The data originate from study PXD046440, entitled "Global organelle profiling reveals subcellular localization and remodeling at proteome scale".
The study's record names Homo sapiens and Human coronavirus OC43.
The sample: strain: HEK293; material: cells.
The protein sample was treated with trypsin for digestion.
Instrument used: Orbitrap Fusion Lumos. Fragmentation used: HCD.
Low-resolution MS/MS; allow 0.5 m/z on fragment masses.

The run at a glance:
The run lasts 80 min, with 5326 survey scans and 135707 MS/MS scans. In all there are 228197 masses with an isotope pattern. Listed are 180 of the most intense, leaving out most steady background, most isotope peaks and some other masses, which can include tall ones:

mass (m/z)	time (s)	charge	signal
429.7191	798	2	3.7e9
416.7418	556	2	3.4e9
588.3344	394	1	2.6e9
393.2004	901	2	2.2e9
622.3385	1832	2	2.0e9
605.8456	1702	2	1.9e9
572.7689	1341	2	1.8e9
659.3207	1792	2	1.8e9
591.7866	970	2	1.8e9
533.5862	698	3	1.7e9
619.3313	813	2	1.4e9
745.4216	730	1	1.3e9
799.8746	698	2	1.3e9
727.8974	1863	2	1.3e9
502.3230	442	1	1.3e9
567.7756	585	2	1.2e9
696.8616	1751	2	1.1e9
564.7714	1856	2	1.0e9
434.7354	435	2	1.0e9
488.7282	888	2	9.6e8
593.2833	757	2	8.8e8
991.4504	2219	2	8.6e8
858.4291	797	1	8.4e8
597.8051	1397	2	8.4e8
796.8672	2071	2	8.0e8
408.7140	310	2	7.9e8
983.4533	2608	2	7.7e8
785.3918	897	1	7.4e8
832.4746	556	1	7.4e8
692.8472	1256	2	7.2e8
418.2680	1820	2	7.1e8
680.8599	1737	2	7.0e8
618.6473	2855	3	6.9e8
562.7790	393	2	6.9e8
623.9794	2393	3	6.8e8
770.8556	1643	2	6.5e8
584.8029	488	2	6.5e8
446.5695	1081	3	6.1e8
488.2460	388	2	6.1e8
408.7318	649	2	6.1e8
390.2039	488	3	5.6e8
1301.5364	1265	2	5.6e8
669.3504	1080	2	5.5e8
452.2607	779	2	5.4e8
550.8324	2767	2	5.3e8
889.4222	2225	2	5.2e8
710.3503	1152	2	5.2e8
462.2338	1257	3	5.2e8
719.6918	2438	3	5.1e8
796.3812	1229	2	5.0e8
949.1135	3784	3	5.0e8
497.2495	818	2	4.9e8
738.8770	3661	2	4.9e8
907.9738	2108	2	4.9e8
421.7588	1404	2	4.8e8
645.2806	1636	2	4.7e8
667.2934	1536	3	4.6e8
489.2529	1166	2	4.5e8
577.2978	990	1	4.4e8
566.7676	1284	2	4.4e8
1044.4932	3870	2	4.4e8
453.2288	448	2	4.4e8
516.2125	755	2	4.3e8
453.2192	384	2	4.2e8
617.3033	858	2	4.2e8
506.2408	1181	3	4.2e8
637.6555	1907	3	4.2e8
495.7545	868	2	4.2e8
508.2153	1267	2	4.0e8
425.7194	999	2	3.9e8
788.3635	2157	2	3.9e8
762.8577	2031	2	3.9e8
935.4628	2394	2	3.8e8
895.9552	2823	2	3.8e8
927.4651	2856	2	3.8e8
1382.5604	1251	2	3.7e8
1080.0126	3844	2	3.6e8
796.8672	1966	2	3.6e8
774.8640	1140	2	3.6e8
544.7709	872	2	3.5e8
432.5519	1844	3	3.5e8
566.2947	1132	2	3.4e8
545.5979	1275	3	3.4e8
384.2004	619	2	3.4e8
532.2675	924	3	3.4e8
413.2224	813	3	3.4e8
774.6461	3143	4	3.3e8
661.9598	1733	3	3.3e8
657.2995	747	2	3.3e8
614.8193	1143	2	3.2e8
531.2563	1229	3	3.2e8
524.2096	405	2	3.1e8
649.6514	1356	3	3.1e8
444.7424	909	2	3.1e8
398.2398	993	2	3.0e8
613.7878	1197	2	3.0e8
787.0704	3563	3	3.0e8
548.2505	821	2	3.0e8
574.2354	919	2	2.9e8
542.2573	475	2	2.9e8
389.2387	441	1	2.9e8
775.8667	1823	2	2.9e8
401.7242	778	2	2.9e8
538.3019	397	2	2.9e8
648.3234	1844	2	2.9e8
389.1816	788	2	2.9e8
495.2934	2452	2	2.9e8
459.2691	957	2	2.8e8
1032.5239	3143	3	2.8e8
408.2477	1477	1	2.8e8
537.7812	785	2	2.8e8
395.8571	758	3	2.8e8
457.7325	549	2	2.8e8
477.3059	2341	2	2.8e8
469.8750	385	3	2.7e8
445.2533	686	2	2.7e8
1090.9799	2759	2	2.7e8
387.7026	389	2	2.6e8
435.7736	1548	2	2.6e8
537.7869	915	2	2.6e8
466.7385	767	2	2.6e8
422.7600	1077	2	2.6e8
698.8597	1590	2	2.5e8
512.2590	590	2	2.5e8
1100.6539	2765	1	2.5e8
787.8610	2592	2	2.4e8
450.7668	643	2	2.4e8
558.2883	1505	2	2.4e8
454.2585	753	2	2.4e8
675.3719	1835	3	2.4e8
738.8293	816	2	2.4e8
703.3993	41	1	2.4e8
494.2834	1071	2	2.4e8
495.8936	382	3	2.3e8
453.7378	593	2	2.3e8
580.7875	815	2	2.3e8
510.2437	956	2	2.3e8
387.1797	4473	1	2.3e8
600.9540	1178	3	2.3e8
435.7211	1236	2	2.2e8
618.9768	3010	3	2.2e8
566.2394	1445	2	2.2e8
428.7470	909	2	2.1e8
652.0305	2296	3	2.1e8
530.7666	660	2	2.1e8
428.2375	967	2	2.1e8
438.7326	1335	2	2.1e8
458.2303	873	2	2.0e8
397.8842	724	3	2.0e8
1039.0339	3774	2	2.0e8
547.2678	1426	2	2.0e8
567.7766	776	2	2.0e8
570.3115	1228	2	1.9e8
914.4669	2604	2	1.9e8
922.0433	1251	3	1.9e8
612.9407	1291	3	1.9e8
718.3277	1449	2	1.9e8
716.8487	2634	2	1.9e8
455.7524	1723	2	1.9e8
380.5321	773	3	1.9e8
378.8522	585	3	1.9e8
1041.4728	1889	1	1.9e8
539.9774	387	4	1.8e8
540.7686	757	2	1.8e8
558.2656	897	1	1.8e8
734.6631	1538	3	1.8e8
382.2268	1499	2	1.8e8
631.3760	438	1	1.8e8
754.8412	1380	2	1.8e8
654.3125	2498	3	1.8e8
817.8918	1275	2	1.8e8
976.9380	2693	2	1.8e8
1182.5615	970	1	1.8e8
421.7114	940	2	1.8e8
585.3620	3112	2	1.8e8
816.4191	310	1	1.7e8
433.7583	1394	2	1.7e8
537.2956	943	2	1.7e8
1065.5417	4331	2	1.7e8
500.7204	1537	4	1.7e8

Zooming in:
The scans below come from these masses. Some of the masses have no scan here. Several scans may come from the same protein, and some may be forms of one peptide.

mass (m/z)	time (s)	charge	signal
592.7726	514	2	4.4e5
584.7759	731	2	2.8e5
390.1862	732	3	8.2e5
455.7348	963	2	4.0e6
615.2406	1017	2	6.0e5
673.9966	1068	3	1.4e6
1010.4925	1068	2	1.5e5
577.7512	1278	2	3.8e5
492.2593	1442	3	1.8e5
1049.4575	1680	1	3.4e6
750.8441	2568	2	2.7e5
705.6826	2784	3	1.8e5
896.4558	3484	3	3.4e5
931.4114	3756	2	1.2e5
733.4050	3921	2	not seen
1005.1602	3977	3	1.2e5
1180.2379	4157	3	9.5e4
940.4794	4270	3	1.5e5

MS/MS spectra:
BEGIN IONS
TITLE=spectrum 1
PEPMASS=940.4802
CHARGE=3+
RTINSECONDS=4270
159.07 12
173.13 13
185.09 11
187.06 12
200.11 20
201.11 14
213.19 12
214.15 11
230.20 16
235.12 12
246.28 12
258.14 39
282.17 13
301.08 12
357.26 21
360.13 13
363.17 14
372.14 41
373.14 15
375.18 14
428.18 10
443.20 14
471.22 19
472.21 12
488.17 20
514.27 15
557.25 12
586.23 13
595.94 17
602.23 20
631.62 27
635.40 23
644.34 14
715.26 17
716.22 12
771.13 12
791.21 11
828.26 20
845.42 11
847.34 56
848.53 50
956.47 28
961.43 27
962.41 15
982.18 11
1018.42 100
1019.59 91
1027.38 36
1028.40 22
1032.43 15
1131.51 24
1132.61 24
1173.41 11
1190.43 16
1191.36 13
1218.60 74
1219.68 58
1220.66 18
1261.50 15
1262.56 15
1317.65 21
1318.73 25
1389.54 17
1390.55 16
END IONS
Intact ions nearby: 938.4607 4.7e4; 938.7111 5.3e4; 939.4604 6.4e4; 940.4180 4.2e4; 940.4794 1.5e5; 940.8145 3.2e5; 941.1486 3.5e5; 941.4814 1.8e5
First choice: AWNVDELQAYAQLVSLGNPDFIEVK (prob. 99%)
From: S-adenosyl-L-methionine-dependent tRNA 4-demethylwyosine synthase TYW1 (TYW1, Q9NV66) (or a close relative)
Fragment matches:
1018.42  y9
1218.60  y11
1219.68  y11 M+1
847.34  y7
372.14  b3
258.14  b2
1027.38  b9
956.47  b8
961.43  y8
1131.51  y10
635.40  y5
1028.40  b9 M+1
1317.65  y12
828.26  b7
488.17  y4
471.22  b4
715.26  b6
1389.54  b12
1190.43  b10
1390.55  b12 M+1
962.41  y8 M+1
1261.50  b11
373.14  b3 M+1
443.20  a4
375.18  y3
1191.36  b10 M+1
586.23  b5
159.07  imm W
1173.41  b10-NH3

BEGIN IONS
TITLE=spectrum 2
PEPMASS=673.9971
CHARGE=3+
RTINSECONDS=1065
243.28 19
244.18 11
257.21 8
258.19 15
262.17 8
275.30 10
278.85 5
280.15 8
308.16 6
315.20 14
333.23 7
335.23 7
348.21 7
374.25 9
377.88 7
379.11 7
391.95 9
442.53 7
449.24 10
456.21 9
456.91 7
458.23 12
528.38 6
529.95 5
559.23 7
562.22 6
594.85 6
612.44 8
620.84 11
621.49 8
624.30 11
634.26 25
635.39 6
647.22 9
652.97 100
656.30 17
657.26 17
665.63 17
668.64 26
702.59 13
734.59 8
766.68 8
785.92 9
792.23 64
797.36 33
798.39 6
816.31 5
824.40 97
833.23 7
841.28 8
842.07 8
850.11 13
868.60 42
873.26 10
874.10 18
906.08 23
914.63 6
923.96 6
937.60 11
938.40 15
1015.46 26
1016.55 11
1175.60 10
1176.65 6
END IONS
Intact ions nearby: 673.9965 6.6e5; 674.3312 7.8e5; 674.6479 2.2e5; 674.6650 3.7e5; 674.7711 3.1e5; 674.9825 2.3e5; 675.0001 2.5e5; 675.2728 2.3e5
First choice: RRGDALIEM[Oxidation]ESEQDVQK (prob. 90%)
From: G-rich sequence factor 1 (GRSF1, Q12849)
Fragment matches:
243.28  b4++
258.19  y2-NH3
702.59  b12++
937.60  b16++
275.30  y2
873.26  b15++
391.95  b7++
456.21  b8++
374.25  y3
257.21  y2-H2O
766.68  b13++
335.23  b6++
833.23  y7
529.95  b9++
816.31  y7-NH3
278.85  b5++

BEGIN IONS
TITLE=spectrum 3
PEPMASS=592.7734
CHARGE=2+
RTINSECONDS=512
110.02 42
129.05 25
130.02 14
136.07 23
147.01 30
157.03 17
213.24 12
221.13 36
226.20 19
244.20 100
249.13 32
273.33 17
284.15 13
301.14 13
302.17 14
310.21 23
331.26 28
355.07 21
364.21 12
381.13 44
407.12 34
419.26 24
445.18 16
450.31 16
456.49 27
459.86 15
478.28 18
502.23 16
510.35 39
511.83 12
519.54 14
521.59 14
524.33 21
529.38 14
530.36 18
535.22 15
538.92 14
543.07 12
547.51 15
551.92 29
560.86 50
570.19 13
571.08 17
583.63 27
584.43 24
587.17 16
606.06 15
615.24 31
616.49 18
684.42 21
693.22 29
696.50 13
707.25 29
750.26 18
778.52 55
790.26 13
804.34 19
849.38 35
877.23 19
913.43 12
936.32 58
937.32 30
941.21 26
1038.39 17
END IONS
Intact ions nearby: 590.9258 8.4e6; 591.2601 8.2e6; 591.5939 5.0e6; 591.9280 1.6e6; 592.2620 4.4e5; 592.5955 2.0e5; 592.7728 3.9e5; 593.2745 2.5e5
First choice: M[Oxidation]TSAAHYYPK (prob. 99%)
From: Glucose-fructose oxidoreductase domain-containing protein 1 (GFOD1, Q9NXC2)
Fragment matches:
244.20  y2
936.32  y8
778.52  y6
110.02  imm H
221.13  a2
849.38  y7
407.12  y3 or b4
249.13  b2
615.24  b6
937.32  y8 M+1
147.01  y1
707.25  y5
583.63  precursor-H2O++
941.21  b8
129.05  y1-H2O
136.07  imm Y
226.20  y2-H2O
478.28  b5
1038.39  b9
570.19  y4

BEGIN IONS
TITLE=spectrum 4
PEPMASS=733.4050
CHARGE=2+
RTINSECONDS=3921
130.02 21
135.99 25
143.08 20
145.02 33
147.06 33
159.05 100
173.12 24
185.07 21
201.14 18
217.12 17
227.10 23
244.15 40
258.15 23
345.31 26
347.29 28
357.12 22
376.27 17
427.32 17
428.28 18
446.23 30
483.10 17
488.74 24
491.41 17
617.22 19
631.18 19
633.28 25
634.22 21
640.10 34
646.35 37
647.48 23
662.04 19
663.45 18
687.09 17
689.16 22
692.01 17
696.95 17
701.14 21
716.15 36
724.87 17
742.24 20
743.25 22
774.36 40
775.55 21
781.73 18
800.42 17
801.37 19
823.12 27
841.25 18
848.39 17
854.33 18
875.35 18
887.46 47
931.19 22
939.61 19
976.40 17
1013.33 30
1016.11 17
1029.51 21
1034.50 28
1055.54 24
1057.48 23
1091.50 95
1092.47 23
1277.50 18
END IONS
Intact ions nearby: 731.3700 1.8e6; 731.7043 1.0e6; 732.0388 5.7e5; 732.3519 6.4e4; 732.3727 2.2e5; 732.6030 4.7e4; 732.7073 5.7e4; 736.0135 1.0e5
First choice: TSWGFLQSLVSIK (prob. 99%)
From: Zinc finger protein 281 (ZNF281, Q9Y2X9)
Fragment matches:
159.05  imm W
1091.50  y10
887.46  y8
774.36  y7
646.35  y6
147.06  y1
446.23  y4
347.29  y3
1034.50  y9
1092.47  y10 M+1
357.12  b3-H2O
775.55  y7 M+1
130.02  y1-NH3

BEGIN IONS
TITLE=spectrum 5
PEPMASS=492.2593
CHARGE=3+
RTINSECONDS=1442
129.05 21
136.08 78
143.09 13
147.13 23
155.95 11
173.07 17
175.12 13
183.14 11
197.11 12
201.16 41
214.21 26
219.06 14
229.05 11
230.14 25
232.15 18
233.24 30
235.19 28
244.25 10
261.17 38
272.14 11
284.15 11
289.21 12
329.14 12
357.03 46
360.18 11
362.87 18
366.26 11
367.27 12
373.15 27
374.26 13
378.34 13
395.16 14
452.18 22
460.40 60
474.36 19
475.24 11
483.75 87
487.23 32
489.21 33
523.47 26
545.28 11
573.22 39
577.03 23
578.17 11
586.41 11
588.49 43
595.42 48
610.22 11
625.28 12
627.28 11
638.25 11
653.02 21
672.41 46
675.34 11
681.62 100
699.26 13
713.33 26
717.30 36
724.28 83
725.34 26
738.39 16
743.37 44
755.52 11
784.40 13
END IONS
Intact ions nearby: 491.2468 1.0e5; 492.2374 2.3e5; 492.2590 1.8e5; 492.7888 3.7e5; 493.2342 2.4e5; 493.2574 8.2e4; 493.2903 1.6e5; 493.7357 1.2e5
First choice: IGDGSPSHPPILER (prob. 99%)
From: Protein sidekick-2 (SDK2, Q58EX2)
Fragment matches:
681.62  y13++
724.28  y6
595.42  y11++
725.34  y6 M+1
523.47  y9++
653.02  y12++
362.87  y6++
143.09  a2
175.12  y1
627.28  y5
586.41  b12++ or y11-H2O++

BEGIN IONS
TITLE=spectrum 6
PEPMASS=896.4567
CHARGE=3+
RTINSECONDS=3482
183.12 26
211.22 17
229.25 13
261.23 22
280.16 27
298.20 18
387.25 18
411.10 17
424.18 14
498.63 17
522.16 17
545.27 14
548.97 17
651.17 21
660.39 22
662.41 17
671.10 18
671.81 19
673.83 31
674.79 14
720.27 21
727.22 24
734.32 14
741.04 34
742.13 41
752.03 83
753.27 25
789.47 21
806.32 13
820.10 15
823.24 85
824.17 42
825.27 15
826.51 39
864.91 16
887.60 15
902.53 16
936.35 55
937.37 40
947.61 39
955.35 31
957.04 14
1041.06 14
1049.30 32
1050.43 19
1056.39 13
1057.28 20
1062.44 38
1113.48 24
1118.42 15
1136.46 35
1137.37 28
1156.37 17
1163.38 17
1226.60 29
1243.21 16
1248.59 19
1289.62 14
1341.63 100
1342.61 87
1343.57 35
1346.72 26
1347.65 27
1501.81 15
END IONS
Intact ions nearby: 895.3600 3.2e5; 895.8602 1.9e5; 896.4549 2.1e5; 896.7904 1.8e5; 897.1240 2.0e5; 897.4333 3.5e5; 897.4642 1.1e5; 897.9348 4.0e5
First choice: VVQREDVETGLDPLSLLATEC[Carbamidomethyl]TGGK (prob. 99%)
From: DENN domain-containing protein 4C (DENND4C, Q5VZ89)
Fragment matches:
1341.63  b12
1342.61  b12 M+1
823.24  y8
752.03  y7
936.35  y9
824.17  y8 M+1
937.37  y9 M+1
826.51  b7
1136.46  y11
1049.30  y10
673.83  y13++
955.35  b8
1226.60  b11
1137.37  y11 M+1
1347.65  y13 M+1
1346.72  y13
727.22  b6
1113.48  b10
261.23  y3
651.17  y6
720.27  b13++
671.81  b12++
1050.43  y10 M+1
662.41  b12-H2O++
1163.38  b21++
522.16  y5
1118.42  y11-H2O
820.10  b15++
734.32  y7-H2O
1056.39  b9
806.32  y8-NH3

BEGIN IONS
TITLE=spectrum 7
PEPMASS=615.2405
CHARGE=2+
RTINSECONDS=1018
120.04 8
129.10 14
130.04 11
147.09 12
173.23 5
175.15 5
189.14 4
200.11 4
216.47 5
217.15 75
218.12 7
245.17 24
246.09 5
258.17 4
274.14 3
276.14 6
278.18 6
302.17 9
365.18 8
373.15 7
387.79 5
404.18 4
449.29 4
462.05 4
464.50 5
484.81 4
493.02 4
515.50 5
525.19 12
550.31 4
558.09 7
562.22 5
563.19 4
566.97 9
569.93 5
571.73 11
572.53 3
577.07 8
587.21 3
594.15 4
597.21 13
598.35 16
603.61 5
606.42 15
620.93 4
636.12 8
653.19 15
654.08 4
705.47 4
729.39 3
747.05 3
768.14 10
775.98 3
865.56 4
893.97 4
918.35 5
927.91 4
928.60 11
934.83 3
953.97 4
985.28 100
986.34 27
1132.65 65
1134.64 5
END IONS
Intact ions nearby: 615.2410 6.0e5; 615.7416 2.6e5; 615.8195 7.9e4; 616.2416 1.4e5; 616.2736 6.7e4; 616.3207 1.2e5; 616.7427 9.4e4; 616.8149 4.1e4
First choice: PFGC[Carbamidomethyl]DQC[Carbamidomethyl]SMK (prob. 99%)
From: Zinc finger protein 281 (ZNF281, Q9Y2X9)
Fragment matches:
985.28  y8
217.15  a2
1132.65  y9
986.34  y8 M+1
245.17  b2
606.42  precursor-H2O++
653.19  y5
129.10  y1-H2O
147.09  y1
525.19  y4
928.60  y7
768.14  y6
566.97  y9++
302.17  b3
636.12  y5-NH3
120.04  imm F
577.07  b5
365.18  y3
278.18  y2
462.05  b4
654.08  y5 M+1
274.14  a3

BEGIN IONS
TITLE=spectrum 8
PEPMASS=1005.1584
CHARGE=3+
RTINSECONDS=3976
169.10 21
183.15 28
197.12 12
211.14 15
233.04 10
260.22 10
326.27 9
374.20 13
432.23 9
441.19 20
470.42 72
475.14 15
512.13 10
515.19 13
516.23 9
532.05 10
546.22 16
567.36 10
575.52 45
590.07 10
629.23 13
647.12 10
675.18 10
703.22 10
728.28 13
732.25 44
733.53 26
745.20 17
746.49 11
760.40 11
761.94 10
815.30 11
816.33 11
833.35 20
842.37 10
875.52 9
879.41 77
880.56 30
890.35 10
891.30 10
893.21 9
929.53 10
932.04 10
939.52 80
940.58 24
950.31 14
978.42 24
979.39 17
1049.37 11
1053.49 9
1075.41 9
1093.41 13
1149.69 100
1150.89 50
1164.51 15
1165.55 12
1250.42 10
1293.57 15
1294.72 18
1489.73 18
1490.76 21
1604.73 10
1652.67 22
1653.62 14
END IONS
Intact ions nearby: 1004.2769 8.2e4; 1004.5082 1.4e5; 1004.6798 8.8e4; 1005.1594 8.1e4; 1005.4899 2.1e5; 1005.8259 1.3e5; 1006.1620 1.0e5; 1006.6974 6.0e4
First choice: SSTGSISNVLFSTQDPVEDAVFGEATNLK (prob. 99%)
From: DENN domain-containing protein 4C (DENND4C, Q5VZ89)
Fragment matches:
879.41  y8
732.25  y7
880.56  y8 M+1
978.42  y9
833.35  b9
1489.73  y14
745.20  y14++
979.39  y9 M+1
546.22  y5
475.14  y4
1293.57  y12
1164.51  y11
374.20  y3
515.19  b6-H2O
1093.41  b11
1165.55  y11 M+1
815.30  b9-H2O
1049.37  y10
260.22  y2
675.18  y6
1604.73  y15
1075.41  b11-H2O

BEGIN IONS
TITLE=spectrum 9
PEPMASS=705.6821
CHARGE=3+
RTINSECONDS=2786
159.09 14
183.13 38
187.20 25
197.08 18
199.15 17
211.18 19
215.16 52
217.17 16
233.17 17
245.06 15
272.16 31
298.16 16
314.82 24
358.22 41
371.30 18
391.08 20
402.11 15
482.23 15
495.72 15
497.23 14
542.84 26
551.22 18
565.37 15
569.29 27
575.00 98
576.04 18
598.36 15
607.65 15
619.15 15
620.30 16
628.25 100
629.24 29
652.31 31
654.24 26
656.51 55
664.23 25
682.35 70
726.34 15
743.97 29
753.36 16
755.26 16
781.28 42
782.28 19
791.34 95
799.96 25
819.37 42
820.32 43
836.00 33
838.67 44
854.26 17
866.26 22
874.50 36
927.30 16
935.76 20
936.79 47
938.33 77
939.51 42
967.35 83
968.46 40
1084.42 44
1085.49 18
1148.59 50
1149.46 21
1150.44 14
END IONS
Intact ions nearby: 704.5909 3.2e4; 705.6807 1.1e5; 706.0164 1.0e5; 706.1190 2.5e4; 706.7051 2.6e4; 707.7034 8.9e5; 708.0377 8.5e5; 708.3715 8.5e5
First choice: HC[Carbamidomethyl]ALSLVGEPIM[Oxidation]YPEINR (prob. 99%)
From: S-adenosyl-L-methionine-dependent tRNA 4-demethylwyosine synthase TYW1 (TYW1, Q9NV66) (or a close relative)
Fragment matches:
628.25  y5
575.00  y9++
791.34  y6
967.35  b9
938.33  y7
682.35  b6
1148.59  y9
820.32  b8-H2O
939.51  y7 M+1
781.28  b7
968.46  b9 M+1
629.24  y5 M+1
569.29  b5
664.23  b6-H2O
314.82  y5++
1149.46  y9 M+1
391.08  b7++
782.28  b7 M+1
551.22  b5-H2O
298.16  b2
753.36  a7
402.11  y3
482.23  b4

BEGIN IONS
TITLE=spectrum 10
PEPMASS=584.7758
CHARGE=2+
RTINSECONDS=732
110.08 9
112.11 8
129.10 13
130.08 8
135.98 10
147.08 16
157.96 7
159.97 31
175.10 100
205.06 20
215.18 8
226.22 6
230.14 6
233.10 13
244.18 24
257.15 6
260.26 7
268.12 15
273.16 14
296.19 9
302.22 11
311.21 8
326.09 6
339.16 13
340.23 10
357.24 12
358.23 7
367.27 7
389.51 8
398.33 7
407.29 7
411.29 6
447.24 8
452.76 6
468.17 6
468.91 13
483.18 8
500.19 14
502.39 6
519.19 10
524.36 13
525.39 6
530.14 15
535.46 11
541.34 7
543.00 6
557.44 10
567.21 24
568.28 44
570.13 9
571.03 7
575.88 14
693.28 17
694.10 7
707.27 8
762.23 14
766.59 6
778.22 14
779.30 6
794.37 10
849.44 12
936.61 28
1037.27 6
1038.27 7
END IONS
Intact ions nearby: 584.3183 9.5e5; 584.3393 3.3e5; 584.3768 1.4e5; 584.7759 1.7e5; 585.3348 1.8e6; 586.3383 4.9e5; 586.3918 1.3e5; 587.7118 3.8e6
Against scan 3, the neutral mass is about 16.00 Da lighter. Recurring here: scan 3's y1, y2, y5, y7 and y8. Moved by the same mass: scan 3's b2 to 233.10.
First choice: MTSAAHYYPK (prob. 99%)
From: Glucose-fructose oxidoreductase domain-containing protein 1 (GFOD1, Q9NXC2)
Fragment matches:
936.61  y8
244.18  y2
205.06  a2
147.08  y1
762.23  b7
575.88  precursor-H2O++
129.10  y1-H2O
468.91  y8++
233.10  b2
849.44  y7
302.22  b3-H2O
135.98  imm Y
519.19  y9++
110.08  imm H
215.18  b2-H2O
707.27  y5
407.29  y3
226.22  y2-H2O

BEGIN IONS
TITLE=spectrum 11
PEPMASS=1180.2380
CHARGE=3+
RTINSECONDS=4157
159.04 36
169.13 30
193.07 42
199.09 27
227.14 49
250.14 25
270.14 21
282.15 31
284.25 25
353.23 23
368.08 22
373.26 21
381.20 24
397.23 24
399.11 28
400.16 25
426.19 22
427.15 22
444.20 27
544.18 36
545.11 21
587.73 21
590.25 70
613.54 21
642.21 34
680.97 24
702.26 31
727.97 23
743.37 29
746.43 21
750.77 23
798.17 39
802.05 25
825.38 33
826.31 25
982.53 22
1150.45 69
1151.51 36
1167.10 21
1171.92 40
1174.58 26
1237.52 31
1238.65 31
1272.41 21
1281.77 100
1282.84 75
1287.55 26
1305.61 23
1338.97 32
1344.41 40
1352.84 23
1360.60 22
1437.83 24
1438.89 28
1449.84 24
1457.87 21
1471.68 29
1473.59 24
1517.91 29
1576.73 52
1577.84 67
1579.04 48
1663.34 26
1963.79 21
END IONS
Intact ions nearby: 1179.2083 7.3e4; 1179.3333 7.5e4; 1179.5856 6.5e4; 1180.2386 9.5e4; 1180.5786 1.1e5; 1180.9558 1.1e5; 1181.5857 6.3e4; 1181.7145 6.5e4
First choice: RSSQTGEWQNIAIMTEEPELSPAYLISEAMR picked at isotope +1 (prob. 90%)
From: Glucose-fructose oxidoreductase domain-containing protein 1 (GFOD1, Q9NXC2)
Fragment matches:
1150.45  y10
1576.73  y14
159.04  imm W
1151.51  y10 M+1
1237.52  y11
1471.68  b13
1174.58  b10
1287.55  b11
802.05  b14++
1473.59  b26++
1360.60  b24++
982.53  y8
746.43  b7
587.73  b10++

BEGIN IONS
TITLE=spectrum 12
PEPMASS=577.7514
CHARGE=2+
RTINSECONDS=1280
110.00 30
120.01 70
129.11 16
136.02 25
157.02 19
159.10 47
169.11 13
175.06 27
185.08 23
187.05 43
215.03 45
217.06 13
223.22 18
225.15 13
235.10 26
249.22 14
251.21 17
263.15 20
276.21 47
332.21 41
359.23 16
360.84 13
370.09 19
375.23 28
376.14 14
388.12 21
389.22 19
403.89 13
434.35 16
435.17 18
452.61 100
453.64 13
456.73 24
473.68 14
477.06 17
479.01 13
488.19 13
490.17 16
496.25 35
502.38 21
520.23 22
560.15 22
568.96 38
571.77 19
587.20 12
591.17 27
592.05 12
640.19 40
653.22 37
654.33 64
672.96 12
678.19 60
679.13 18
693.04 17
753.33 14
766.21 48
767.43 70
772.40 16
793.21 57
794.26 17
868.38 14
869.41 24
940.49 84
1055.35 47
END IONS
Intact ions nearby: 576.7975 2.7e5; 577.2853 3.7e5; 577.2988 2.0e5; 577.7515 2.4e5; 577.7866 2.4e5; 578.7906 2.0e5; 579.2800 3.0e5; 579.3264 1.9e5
First choice: VDFDSAEDTR (prob. 99%)
From: DENN domain-containing protein 4C (DENND4C, Q5VZ89)
Fragment matches:
940.49  y8
120.01  imm F
678.19  y6
793.21  y7
276.21  y2
1055.35  y9
215.03  b2
187.05  a2
568.96  precursor-H2O++
175.06  y1
591.17  y5
520.23  y4
157.02  y1-H2O
679.13  y6 M+1
794.26  y7 M+1
477.06  b4
592.05  y5 M+1

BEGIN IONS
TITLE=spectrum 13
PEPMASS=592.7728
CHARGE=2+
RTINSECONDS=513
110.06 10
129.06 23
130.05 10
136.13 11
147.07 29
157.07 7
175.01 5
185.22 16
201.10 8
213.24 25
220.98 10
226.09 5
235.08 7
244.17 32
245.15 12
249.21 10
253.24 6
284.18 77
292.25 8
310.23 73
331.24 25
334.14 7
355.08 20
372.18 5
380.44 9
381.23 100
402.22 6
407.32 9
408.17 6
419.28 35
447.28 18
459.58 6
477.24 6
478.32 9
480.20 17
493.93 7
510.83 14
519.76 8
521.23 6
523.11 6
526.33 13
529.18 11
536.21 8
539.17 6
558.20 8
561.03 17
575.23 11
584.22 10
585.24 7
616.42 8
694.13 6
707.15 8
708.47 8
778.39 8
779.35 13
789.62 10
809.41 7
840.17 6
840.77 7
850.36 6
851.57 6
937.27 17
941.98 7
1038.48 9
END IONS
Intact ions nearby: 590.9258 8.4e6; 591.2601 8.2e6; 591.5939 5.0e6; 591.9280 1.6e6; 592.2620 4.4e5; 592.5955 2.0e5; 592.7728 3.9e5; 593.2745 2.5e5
The same precursor as scan 3 and at about the same time. The peaks in common include scan 3's b2, b5, b9, y1, y2 and y5.
First choice: M[Oxidation]TSAAHYYPK (prob. 99%)
From: Glucose-fructose oxidoreductase domain-containing protein 1 (GFOD1, Q9NXC2)
Fragment matches:
244.17  y2
147.07  y1
129.06  y1-H2O
136.13  imm Y
249.21  b2
110.06  imm H
220.98  a2
1038.48  b9
478.32  b5
407.32  y3
778.39  y6 or b7
707.15  y5
226.09  y2-H2O

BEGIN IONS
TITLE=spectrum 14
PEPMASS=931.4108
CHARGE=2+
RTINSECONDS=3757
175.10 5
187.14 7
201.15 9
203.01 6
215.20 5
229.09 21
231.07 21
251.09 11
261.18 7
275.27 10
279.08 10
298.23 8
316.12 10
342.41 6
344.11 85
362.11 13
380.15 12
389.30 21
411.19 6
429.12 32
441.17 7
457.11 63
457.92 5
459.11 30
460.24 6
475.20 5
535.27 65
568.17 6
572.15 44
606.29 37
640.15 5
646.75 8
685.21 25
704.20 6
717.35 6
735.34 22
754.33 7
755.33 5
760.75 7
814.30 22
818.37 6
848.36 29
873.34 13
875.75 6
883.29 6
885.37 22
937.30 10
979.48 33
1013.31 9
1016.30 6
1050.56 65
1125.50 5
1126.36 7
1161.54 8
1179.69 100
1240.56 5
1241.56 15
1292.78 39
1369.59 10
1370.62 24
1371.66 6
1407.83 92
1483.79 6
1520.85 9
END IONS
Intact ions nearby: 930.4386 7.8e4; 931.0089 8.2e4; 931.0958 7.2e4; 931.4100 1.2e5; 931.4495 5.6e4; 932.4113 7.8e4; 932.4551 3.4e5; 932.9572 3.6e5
First choice: DYTIEDLEEWTEYR (prob. 90%)
From: Protein sidekick-2 (SDK2, Q58EX2)
Fragment matches:
979.48  b8
685.21  y10++
362.11  b3-H2O
380.15  b3
251.09  a2
1369.59  y10
279.08  b2
754.33  y5
261.18  b2-H2O
883.29  y6
568.17  y4
1240.56  y9
175.10  y1
475.20  b4-H2O
1125.50  y8

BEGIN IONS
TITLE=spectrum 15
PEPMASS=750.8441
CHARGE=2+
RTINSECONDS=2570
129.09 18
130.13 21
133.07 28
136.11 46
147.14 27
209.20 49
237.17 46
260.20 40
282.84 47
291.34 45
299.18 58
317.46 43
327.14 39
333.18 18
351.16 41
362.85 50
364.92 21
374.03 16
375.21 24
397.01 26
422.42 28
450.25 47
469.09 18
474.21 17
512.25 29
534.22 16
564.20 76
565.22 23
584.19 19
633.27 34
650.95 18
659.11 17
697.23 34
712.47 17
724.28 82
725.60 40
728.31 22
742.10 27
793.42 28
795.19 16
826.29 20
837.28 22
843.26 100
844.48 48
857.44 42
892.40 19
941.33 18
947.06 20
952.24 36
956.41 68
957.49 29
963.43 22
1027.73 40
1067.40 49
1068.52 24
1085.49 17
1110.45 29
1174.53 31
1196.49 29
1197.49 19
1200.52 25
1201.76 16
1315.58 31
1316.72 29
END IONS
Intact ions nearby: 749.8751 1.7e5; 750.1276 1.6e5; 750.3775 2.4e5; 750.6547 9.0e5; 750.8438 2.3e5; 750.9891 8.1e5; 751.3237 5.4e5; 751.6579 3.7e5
First choice: YYFAVDTM[Oxidation]YVGR (prob. 75%)
From: Protein YIF1B (YIF1B, Q5BJH7), if the peptide is right
Fragment matches:
956.41  y8
299.18  a2
857.44  y7
327.14  b2
1174.53  y10
957.49  y8 M+1
742.10  precursor-H2O++
474.21  b3

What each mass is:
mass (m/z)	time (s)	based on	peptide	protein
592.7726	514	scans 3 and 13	M[Oxidation]TSAAHYYPK	GFOD1
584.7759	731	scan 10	MTSAAHYYPK	GFOD1
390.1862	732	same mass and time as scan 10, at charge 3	MTSAAHYYPK	GFOD1
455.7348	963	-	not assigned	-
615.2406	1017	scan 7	PFGC[Carbamidomethyl]DQC[Carbamidomethyl]SMK	ZNF281
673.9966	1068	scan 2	RRGDALIEM[Oxidation]ESEQDVQK	GRSF1
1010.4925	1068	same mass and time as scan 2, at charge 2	RRGDALIEM[Oxidation]ESEQDVQK	GRSF1
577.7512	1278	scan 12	VDFDSAEDTR	DENND4C
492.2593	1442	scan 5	IGDGSPSHPPILER	SDK2
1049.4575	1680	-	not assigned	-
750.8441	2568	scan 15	YYFAVDTM[Oxidation]YVGR (uncertain)	YIF1B, if the peptide is right
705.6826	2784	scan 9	HC[Carbamidomethyl]ALSLVGEPIM[Oxidation]YPEINR	TYW1 (or a close relative)
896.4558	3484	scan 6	VVQREDVETGLDPLSLLATEC[Carbamidomethyl]TGGK	DENND4C
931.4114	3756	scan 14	DYTIEDLEEWTEYR	SDK2
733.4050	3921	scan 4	TSWGFLQSLVSIK	ZNF281
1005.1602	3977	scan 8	SSTGSISNVLFSTQDPVEDAVFGEATNLK	DENND4C
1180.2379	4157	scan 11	RSSQTGEWQNIAIMTEEPELSPAYLISEAMR picked at isotope +1	GFOD1
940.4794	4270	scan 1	AWNVDELQAYAQLVSLGNPDFIEVK	TYW1 (or a close relative)

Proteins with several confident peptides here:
- Scans 1 and 9: 2 peptides of S-adenosyl-L-methionine-dependent tRNA 4-demethylwyosine synthase TYW1 (TYW1, Q9NV66). These scans cover residues 479-496 and 579-603 of its 732 residues. Each could also come from a close relative.
- Scans 3, 10, 11 and 13: 2 peptides of Glucose-fructose oxidoreductase domain-containing protein 1 (GFOD1, Q9NXC2). These scans cover residues 104-113 and 352-382 of its 390 residues.
- Scans 4 and 7: 2 peptides of Zinc finger protein 281 (ZNF281, Q9Y2X9). These scans cover residues 116-128 and 316-325 of its 895 residues.
- Scans 5 and 14: 2 peptides of Protein sidekick-2 (SDK2, Q58EX2). These scans cover residues 1159-1172 and 1282-1295 of its 2172 residues.
- Scans 6, 8 and 12: 3 peptides of DENN domain-containing protein 4C (DENND4C, Q5VZ89). These scans cover residues 664-673, 999-1027 and 1191-1215 of its 1909 residues.